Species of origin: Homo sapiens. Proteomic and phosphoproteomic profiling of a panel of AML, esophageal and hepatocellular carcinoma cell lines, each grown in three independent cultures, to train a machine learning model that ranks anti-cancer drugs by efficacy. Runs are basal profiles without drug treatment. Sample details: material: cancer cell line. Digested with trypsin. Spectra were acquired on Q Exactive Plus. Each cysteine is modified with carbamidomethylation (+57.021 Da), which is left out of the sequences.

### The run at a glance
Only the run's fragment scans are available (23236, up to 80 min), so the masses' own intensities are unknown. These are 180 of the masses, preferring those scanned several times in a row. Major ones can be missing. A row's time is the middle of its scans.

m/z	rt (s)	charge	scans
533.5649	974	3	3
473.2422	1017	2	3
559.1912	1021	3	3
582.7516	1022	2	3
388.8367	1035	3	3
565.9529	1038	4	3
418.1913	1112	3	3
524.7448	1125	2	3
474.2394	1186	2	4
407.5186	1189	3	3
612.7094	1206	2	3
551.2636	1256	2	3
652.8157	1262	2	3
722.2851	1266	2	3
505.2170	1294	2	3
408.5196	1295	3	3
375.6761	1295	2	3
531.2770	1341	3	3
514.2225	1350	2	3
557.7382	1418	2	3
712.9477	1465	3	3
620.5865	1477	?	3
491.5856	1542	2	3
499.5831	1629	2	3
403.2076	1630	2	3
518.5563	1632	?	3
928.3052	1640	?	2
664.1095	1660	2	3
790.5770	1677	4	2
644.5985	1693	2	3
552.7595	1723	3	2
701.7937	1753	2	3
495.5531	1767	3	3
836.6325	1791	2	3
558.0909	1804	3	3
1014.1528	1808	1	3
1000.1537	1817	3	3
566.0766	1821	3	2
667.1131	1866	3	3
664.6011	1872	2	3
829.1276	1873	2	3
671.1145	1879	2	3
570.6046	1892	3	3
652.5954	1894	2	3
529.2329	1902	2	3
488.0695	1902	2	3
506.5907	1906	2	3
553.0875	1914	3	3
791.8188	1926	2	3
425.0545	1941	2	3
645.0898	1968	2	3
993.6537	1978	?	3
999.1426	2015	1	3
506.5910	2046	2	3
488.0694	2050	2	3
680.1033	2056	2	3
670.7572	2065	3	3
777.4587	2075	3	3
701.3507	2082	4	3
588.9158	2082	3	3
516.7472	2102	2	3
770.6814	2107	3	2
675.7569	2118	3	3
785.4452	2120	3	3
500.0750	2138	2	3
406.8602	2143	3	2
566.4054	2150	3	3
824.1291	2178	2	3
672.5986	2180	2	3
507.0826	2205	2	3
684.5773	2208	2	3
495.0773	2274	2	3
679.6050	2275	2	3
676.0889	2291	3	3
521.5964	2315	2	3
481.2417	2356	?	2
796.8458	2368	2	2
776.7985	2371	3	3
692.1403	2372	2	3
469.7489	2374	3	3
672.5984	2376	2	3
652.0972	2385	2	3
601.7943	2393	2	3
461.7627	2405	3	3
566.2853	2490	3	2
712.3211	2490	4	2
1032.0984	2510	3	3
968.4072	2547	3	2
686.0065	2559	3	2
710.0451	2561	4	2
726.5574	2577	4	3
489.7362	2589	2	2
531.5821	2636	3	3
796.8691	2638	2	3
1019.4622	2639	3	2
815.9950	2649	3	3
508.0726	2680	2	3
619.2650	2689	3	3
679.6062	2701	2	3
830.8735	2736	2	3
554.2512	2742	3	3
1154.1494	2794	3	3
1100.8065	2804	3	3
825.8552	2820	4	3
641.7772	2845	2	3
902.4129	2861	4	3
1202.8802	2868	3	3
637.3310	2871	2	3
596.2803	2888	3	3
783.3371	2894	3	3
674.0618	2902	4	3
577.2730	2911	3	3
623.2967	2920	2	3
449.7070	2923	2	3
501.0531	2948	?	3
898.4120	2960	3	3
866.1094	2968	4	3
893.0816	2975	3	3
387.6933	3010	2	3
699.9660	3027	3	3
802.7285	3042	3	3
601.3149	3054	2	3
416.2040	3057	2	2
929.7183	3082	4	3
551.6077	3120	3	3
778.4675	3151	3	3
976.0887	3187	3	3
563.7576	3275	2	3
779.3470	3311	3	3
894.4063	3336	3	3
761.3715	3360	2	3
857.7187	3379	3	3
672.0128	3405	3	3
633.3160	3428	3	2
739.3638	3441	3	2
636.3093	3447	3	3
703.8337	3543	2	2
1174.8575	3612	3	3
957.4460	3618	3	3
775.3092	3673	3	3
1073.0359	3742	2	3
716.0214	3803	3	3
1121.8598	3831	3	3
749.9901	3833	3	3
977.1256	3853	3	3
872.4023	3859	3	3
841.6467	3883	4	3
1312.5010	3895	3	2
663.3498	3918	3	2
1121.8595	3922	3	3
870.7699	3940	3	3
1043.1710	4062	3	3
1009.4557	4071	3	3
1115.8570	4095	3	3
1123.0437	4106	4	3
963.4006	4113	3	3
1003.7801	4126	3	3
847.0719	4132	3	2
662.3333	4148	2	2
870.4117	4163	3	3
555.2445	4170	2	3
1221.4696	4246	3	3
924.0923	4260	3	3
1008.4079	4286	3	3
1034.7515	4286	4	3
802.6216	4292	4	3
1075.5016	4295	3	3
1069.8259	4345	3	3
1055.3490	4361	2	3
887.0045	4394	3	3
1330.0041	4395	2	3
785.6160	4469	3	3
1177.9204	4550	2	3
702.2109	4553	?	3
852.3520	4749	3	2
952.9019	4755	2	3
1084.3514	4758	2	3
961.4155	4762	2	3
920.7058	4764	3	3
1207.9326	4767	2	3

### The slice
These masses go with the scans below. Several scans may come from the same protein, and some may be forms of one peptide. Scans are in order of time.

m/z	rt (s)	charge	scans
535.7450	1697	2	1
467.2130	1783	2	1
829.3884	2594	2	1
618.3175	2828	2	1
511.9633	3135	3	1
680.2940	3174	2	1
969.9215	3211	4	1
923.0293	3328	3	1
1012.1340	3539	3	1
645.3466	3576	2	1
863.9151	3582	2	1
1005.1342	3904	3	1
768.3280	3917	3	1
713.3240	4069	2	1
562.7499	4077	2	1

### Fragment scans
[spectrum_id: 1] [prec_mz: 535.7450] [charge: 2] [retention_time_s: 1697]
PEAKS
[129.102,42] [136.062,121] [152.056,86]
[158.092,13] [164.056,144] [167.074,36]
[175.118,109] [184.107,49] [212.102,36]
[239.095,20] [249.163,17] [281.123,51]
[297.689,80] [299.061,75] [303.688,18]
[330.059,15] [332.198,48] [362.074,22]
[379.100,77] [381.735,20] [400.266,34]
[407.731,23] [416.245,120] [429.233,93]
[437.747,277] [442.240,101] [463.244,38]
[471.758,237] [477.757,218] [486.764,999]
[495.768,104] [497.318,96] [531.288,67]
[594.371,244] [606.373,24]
Ranked matches: none found

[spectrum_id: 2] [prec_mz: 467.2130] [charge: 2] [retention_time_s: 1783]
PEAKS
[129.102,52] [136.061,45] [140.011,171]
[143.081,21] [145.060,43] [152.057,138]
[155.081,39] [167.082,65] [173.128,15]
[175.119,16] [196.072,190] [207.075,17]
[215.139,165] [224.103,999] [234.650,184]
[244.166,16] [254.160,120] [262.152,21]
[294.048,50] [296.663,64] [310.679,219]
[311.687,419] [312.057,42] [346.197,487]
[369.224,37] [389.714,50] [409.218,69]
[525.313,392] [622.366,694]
Ranked matches: {"GSS(+79.97)PGPRPV": "99%"}
Source protein: Chromatin assembly factor 1 subunit B (CHAF1B, Q13112)
Peak identities: y6 622.366, y7-H3PO4^2 346.197, y6^2 311.687, y5 525.313, y4^2 234.650, y2 215.139, PR internal 254.160, b3-H2O 294.048, y8-H3PO4^2 389.714, b2 145.060, b3 312.057, PG internal 155.081

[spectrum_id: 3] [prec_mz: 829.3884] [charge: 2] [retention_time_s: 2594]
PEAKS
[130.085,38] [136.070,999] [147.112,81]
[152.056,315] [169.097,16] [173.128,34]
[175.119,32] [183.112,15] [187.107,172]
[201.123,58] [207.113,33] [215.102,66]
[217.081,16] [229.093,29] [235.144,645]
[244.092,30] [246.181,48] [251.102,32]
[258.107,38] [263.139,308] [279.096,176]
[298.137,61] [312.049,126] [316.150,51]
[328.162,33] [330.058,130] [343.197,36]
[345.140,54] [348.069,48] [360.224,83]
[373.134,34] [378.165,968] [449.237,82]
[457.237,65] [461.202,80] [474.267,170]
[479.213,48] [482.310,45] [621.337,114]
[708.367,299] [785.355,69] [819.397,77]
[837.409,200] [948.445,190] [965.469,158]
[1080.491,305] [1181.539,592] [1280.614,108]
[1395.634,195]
Ranked matches: {"VYDVTDQESFNNVK": "99%"}
Source protein: Ras-related protein Rab-1A (RAB1A, P62820)
Peak identities: b3 378.165, a2 235.144, y10 1181.539, b2 263.139, y9 1080.491, y6 708.367, y7 837.409, y12 1395.634, y8-NH3 948.445, YD internal 279.096, DV-CO internal 187.107, y4 474.267, y8 965.469, y5 621.337, y11 1280.614, y3 360.224, y1 147.112, y7-H2O 819.397, DV internal 215.102, y4-NH3 457.237, DVT-H2O internal 298.137, VT internal 201.123, TDQ internal 345.140, DVT internal 316.150, y2 246.181, YDVT internal 479.213, y1-NH3 130.085, QE internal 258.107, y3-NH3 343.197, VT-CO internal 173.128, DQE internal 373.134, NNV internal 328.162, YD-CO internal 251.102, DQ internal 244.092, NN internal 229.093, TD internal 217.081, VT-H2O internal 183.112

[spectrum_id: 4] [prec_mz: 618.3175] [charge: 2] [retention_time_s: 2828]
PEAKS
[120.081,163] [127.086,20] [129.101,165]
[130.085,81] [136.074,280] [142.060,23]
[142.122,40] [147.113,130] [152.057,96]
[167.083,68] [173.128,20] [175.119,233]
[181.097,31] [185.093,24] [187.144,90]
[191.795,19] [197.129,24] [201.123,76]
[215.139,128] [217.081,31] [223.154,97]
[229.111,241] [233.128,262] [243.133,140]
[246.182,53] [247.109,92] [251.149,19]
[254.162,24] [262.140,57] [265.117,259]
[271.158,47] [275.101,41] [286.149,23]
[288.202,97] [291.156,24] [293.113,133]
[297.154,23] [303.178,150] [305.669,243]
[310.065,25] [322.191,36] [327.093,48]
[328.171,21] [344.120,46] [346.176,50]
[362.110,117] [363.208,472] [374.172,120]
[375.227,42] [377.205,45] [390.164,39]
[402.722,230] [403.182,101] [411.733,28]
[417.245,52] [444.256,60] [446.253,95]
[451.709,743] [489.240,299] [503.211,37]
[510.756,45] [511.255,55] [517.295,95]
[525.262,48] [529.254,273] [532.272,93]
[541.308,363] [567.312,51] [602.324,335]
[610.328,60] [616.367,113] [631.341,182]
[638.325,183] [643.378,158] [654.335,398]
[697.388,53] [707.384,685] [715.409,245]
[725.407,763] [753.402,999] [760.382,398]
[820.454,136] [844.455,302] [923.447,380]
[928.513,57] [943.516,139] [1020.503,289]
Ranked matches: {"EYVEILGEQR": "99%"}
Source protein: Splicing factor 3A subunit 3 (SF3A3, Q12874)
Peak identities: y5 602.324, y7 844.455, y4 489.240, immonium Y 136.074, a2 265.117, y6 715.409, y1 175.119, y2 303.178, y8 943.516, b2 293.113, b3-H2O 374.172, b2-H2O 275.101, b4-H2O 503.211, y2-NH3 286.149

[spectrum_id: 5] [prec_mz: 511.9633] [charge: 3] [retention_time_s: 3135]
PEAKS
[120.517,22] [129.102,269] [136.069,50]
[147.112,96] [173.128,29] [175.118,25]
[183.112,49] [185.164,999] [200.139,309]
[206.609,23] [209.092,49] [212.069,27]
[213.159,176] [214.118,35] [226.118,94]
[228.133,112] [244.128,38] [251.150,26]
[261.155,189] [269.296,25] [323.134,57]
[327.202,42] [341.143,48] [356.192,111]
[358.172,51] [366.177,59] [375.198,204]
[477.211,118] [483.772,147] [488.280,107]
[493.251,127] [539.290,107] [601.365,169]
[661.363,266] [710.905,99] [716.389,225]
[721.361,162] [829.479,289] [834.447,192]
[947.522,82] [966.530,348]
Ranked matches: {"LVNLQHLDLLNNK": "99%"}
Source protein: Leucine-rich repeat-containing protein 59 (LRRC59, Q96AG4)
Peak identities: a2 185.164, y8 966.530, NL-CO internal 200.139, y7 829.479, y1-H2O 129.102, y11^2 661.363, y6 716.389, y3 375.198, y2 261.155, b2 213.159, y5 601.365, y8^2 483.772, NLQH internal 493.251, NL internal 228.133, NLQ internal 356.192, y9-NH3^2 539.290, y4 488.280, y12^2 710.905, y1 147.112, HLD internal 366.177, y3-NH3 358.172, b3 327.202, y2-NH3 244.128, VN internal 214.118, HL internal 251.150

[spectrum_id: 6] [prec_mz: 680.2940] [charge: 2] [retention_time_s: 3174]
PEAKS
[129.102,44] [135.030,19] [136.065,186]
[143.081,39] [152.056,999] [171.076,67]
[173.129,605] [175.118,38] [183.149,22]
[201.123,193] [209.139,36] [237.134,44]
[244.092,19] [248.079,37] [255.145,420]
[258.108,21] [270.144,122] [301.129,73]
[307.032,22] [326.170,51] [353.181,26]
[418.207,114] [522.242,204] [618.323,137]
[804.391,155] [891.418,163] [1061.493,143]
Ranked matches: {"SLS(+79.97)TSGESLYHV": "95%"}
Source protein: DnaJ homolog subfamily C member 5 (DNAJC5, Q9H3Z4)
Peak identities: a2 173.129, y2 255.145, b2 201.123, y8 891.418, y7 804.391, y10-H3PO4 1061.493, y5 618.323, b3-H3PO4 270.144, y3 418.207, YH internal 301.129, y2-H2O 237.134

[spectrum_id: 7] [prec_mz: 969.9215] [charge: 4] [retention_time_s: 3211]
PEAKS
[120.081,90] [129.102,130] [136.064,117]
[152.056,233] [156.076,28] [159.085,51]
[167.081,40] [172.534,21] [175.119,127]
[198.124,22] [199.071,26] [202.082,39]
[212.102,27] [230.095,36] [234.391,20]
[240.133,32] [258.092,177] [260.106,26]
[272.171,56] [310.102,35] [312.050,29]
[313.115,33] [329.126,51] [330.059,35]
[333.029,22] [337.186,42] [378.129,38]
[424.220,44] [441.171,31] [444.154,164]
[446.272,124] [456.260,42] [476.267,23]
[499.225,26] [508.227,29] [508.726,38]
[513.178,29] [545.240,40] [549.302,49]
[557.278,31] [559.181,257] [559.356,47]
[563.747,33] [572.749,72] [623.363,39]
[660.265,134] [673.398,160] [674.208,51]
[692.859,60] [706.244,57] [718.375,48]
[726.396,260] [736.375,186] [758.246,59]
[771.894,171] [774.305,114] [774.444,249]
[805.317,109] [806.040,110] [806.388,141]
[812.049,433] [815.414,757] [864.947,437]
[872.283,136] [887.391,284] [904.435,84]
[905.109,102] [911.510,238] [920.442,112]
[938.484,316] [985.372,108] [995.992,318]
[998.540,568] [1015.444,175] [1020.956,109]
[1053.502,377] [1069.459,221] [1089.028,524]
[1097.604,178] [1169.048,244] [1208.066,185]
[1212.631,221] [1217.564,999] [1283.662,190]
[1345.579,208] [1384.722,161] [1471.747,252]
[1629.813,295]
Ranked matches: {"KS(+79.97)MSEDGGLQESNPCADDFVSASTADVSHTNLGTIR": "55%", "KSMS(+79.97)EDGGLQESNPCADDFVSASTADVSHTNLGTIR": "45%"}
Same sequence; the site is what is uncertain.
Source protein: Late secretory pathway protein AVL9 homolog (AVL9, Q8NBF6)
Peak identities under the best match: y23^2 1217.564, y16^2 815.414, y9 998.540, y21^2 1089.028, y17^2 864.947, y23^3 812.049, y20^2 1053.502, y19^2 995.992, y18^2 938.484, y16 1629.813, b9-H3PO4 887.391, PCADD internal 559.181, y14 1471.747, y7 774.444, y22^2 1169.048, y8 911.510, y11 1212.631, b13-H3PO4 1345.579, y12 1283.662, y14^2 736.375, y10 1097.604, PC internal 258.092, b10-H3PO4 1015.444, y15^2 771.894, PCAD internal 444.154, y13 1384.722, y6 673.398, b8 872.283, b6-H3PO4 660.265, y1 175.119, y4 446.272, b8-H3PO4 774.305, b9 985.372, immonium F 120.081, b11-H3PO4^2 572.749, y13^2 692.859, b6 758.246, PCA internal 329.126, y10^2 549.302, y5 559.356, y8^2 456.260, b5-H3PO4 545.240, SN internal 202.082, DDF internal 378.129, PC-CO internal 230.095, b10-H3PO4^2 508.227, NP internal 212.102, b2-H3PO4 198.124

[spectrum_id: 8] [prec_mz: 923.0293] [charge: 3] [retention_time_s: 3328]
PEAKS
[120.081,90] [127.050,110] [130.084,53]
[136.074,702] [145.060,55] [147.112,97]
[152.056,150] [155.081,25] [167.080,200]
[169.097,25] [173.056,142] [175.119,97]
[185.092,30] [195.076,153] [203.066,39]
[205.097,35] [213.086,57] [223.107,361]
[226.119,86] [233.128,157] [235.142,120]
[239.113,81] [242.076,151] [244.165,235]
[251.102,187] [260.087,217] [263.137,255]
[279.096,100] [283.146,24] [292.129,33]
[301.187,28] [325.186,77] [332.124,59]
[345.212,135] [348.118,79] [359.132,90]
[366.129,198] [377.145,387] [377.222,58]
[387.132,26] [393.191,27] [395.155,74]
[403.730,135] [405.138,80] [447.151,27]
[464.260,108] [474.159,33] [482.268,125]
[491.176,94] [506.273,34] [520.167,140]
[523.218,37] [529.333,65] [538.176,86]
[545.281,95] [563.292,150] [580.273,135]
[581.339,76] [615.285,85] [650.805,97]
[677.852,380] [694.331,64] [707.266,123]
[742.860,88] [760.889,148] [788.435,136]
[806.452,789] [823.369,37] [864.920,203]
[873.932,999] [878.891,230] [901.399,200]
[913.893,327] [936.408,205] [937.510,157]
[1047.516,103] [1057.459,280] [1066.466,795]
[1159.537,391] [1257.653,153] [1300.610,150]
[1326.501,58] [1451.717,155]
Ranked matches: {"GDSYDPYDFS(+79.97)DTEEEMPQVHTPK": "60%", "GDSYDPYDFSDT(+79.97)EEEMPQVHTPK": "35%"}
Same sequence; the site is what is uncertain.
Source protein: DNA replication licensing factor MCM3 (MCM3, P25205)
Peak identities under the best match: y18-H3PO4^2 1066.466, y7 806.452, immonium Y 136.074, y2 244.165, y15-H3PO4^2 878.891, b3 260.087, y16-H3PO4^2 936.408, DSY internal 366.129, y4-NH3^2 233.128, b3-H2O 242.076, PQVHT internal 563.292, b2 173.056, b5-H2O 520.167, y7-H2O 788.435, y7^2 403.730, y3 345.212, y4 482.268, y4-H2O 464.260, y1 147.112, DPYD internal 491.176, immonium F 120.081, b5 538.176, b4-H2O 405.138, DSY-H2O internal 348.118, PQV internal 325.186, y5 581.339, a2 145.060, y1-NH3 130.084, PYDF internal 523.218

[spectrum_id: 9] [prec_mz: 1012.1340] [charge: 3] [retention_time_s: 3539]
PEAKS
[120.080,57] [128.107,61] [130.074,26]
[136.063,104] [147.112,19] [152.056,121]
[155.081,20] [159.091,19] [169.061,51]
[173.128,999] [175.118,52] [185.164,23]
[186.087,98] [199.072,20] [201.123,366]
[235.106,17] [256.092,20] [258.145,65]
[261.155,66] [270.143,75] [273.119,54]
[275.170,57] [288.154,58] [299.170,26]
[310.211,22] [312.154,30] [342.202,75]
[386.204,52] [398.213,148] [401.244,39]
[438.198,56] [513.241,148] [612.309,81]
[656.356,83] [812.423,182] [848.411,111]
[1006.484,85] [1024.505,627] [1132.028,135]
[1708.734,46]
Ranked matches: {"SIGQSTVIIDLTEDS(+79.97)NEQPDSLVDHNK": "45%", "SIGQS(+79.97)TVIIDLTEDSNEQPDSLVDHNK": "15%", "SIGQST(+79.97)VIIDLTEDSNEQPDSLVDHNK": "15%", "SIGQSTVIIDLT(+79.97)EDSNEQPDSLVDHNK": "10%"}
Same sequence; the site is what is uncertain.
Source protein: Chromatin assembly factor 1 subunit A (CHAF1A, Q13111)
Peak identities under the best match: a2 173.128, y9 1024.505, b2 201.123, y7 812.423, y4 513.241, y3 398.213, GQ internal 186.087, y9-H2O 1006.484, y5 612.309, STV-H2O internal 270.143, IID internal 342.202, y2 261.155, b3 258.145, STV internal 288.154, GQS internal 273.119, b4 386.204, y15-H3PO4 1708.734, IGQ internal 299.170, y1 147.112

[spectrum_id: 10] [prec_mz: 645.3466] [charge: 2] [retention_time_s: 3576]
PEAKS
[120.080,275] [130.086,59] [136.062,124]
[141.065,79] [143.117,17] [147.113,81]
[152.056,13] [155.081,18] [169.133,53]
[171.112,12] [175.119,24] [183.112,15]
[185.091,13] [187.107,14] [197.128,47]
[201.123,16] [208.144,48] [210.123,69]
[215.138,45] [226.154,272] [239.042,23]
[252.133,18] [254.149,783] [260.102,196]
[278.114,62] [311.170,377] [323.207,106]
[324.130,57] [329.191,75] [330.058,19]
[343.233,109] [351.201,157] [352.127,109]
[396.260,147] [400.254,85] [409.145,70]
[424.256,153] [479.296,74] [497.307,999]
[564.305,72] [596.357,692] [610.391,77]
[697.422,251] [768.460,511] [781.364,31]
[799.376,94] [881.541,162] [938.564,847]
Ranked matches: {"T(+79.97)GLGLASLPGPVK": "99%"}
Source protein: SURP and G-patch domain-containing protein 1 (SUGP1, Q8IWZ8)
Peak identities: y5 497.307, y10 938.564, b3-H3PO4 254.149, parent-H3PO4^2 596.357, y8 768.460, b4-H3PO4 311.170, y7 697.422, y9 881.541, PGPV internal 351.201, b5-H3PO4 424.256, b3 352.127, y3 343.233, y4 400.254, y1 147.113, b2-H3PO4 141.065, y6 610.391, b4 409.145, y1-NH3 130.086, a3 324.130, PV-CO internal 169.133, PV internal 197.128, b2 239.042, PG internal 155.081, PGP internal 252.133, GL-CO internal 143.117, SL internal 201.123, SL-H2O internal 183.112, GL internal 171.112

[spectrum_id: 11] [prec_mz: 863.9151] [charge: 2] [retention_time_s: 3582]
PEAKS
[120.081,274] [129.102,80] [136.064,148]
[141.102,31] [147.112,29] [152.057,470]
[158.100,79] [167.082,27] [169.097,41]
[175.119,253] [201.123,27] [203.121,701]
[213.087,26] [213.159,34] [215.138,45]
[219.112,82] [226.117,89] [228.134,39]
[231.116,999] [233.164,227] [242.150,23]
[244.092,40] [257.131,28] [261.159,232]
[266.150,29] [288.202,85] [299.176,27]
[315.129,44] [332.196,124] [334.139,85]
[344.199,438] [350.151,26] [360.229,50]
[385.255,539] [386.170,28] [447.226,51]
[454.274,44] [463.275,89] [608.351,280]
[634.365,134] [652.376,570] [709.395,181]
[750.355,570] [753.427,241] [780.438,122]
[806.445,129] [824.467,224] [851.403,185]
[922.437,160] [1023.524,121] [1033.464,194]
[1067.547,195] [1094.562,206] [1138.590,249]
Ranked matches: {"MVLFADQATPTS(+79.97)PIR": "98%"}
Source protein: Filamin-A (FLNA, P21333)
Peak identities: b2 231.116, a2 203.121, y6 750.355, y6-H3PO4 652.376, y3 385.255, b3 344.199, immonium F 120.081, y1 175.119, y11-H3PO4 1138.590, y7-H3PO4 753.427, LF internal 261.159, LF-CO internal 233.164, y8-H3PO4 824.467, y10-H3PO4 1067.547, y9-NH3 1033.464, y7 851.403, y8 922.437, LFA internal 332.196, y2 288.202, FAD internal 334.139, FA internal 219.112, LFAD internal 447.226, VLF internal 360.229, ADQ internal 315.129, y4-H3PO4 454.274, DQ internal 244.092, VL internal 213.159

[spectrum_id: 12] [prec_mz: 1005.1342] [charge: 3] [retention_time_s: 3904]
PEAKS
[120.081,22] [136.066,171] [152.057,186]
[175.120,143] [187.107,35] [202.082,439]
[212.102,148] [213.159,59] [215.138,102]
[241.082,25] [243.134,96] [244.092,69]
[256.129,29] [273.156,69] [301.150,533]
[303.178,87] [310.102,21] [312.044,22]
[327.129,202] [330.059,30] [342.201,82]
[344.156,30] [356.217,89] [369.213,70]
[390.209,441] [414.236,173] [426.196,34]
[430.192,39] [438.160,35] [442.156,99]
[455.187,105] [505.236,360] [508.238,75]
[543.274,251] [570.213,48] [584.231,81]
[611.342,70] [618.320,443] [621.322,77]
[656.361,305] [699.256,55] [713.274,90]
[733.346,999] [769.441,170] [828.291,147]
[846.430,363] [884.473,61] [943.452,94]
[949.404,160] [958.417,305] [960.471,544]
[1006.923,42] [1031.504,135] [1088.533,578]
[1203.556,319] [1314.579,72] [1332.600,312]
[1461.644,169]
Ranked matches: {"SNVIELLDVDPNDQEEDGANIDLDSQR": "99%"}
Source protein: 26S proteasome regulatory subunit 6A (PSMC3, P17980)
Peak identities: y6 733.346, y10 1088.533, y8 960.471, b3 301.150, y5 618.320, y3 390.209, b2 202.082, y7 846.430, y4 505.236, y11 1203.556, y12 1332.600, b6 656.361, y17^2 958.417, b5 543.274, DPN internal 327.129, b4 414.236, b7 769.441, y13 1461.644, y17-H2O^2 949.404, PN internal 212.102, y1 175.120, y9 1031.504, PNDQ internal 455.187, IE-CO internal 215.138, DPND internal 442.156, IE internal 243.134, y8-NH3 943.452, PNDQEE internal 713.274, IEL internal 356.217, y2 303.178, VIE internal 342.201, PNDQE internal 584.231, y12-H2O 1314.579, DQ internal 244.092, a3 273.156, b8 884.473, VI internal 213.159, y18-H2O^2 1006.923, VDPN internal 426.196

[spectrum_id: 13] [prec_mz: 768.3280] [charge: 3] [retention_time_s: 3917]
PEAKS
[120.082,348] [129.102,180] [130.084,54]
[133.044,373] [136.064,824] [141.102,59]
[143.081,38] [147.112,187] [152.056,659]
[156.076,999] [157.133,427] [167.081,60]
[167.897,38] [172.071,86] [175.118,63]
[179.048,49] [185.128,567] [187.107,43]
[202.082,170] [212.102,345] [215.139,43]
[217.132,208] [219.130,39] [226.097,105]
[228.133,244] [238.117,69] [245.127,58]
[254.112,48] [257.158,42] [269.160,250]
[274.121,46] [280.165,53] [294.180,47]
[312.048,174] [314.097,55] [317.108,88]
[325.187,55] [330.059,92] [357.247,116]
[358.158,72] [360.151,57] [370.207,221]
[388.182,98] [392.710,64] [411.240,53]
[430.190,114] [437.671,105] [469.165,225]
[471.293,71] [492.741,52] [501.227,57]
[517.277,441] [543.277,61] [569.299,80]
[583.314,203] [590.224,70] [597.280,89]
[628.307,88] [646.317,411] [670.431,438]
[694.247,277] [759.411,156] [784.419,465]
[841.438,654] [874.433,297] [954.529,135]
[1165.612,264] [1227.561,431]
Ranked matches: {"LAINSDLCCSS(+79.97)QDLEFTLH": "45%", "LAINSDLCCS(+79.97)SQDLEFTLH": "40%", "LAINS(+79.97)DLCCSSQDLEFTLH": "5%"}
Same sequence; the site is what is uncertain.
Source protein: Protein phosphatase 1 regulatory subunit 3D (PPP1R3D, O95685)
Peak identities under the best match: y1 156.076, b2 185.128, y4 517.277, a2 157.133, y5 646.317, immonium C(cam) 133.044, immonium F 120.082, y7 874.433, y2 269.160, y3 370.207, y6 759.411, INSD internal 430.190, b6-NH3 597.280, NSD internal 317.108, y5-H2O 628.307, DLE internal 358.158, y8-H2O^2 492.741

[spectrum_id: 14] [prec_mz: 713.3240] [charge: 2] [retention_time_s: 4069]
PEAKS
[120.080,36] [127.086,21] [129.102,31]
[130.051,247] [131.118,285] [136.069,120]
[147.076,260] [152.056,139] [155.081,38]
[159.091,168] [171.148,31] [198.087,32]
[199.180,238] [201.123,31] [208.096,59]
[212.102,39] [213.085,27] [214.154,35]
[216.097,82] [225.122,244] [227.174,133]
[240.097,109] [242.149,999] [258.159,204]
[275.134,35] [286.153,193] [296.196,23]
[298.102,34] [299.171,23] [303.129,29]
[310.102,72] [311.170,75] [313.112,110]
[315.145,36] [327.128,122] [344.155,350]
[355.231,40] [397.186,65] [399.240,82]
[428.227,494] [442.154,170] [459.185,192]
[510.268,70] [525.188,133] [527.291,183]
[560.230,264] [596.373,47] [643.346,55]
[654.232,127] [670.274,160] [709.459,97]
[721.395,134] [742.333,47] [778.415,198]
Ranked matches: {"LQWVLQTDS(+79.97)QQ": "90%", "LQWVLQT(+79.97)DSQQ": "10%"}
Same sequence; the site is what is uncertain.
Source protein: Leucine-rich repeat-containing protein 59 (LRRC59, Q96AG4)
Peak identities under the best match: b2 242.149, b3 428.227, y3-H3PO4 344.155, y5-H3PO4 560.230, y1 147.076, y1-NH3 130.051, b2-NH3 225.122, WV-CO internal 258.159, WV internal 286.153, y4-H3PO4 459.185, b4 527.291, immonium W 159.091, WVL internal 399.240, b4-NH3 510.268, QW internal 315.145, y2 275.134, a2 214.154

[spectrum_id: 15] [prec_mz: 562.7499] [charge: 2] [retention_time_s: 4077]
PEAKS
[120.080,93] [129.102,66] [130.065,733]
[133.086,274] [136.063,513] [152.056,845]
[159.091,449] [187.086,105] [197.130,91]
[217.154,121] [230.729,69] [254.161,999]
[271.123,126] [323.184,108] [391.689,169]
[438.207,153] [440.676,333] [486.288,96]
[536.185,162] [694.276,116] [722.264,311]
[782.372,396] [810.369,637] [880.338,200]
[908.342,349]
Ranked matches: {"RPS(+79.97)DWWVV": "99%"}
Source protein: Centromere protein C (CENPC, Q03188)
Peak identities: b2 254.161, b6-H3PO4 810.369, immonium W 159.091, b6 908.342, b5 722.264, b4 536.185, b4-H3PO4 438.207, y2 217.154, b3-H3PO4 323.184

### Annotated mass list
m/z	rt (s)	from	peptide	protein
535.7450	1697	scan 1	no label	-
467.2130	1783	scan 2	GSS(+79.97)PGPRPV	CHAF1B
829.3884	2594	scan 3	VYDVTDQESFNNVK	RAB1A
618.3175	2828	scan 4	EYVEILGEQR	SF3A3
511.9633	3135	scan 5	LVNLQHLDLLNNK	LRRC59
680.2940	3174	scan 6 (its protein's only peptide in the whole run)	SLS(+79.97)TSGESLYHV	DNAJC5 (rests on one peptide)
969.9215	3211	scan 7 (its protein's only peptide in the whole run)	KS(+79.97)MSEDGGLQESNPCADDFVSASTADVSHTNLGTIR (site uncertain)	AVL9 (rests on one peptide)
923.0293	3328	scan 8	GDSYDPYDFS(+79.97)DTEEEMPQVHTPK (site uncertain)	MCM3
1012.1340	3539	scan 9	SIGQSTVIIDLTEDS(+79.97)NEQPDSLVDHNK (site uncertain)	CHAF1A
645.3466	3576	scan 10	T(+79.97)GLGLASLPGPVK	SUGP1
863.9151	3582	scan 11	MVLFADQATPTS(+79.97)PIR	FLNA
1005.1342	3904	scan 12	SNVIELLDVDPNDQEEDGANIDLDSQR	PSMC3
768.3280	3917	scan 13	LAINSDLCCSS(+79.97)QDLEFTLH (site uncertain)	PPP1R3D
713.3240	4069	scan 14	LQWVLQTDS(+79.97)QQ (site uncertain)	LRRC59
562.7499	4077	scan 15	RPS(+79.97)DWWVV	CENPC

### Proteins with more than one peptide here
- Scans 5 and 14: 2 peptides of Leucine-rich repeat-containing protein 59 (LRRC59, Q96AG4). These scans cover residues 84-96 and 297-307 of its 307 residues.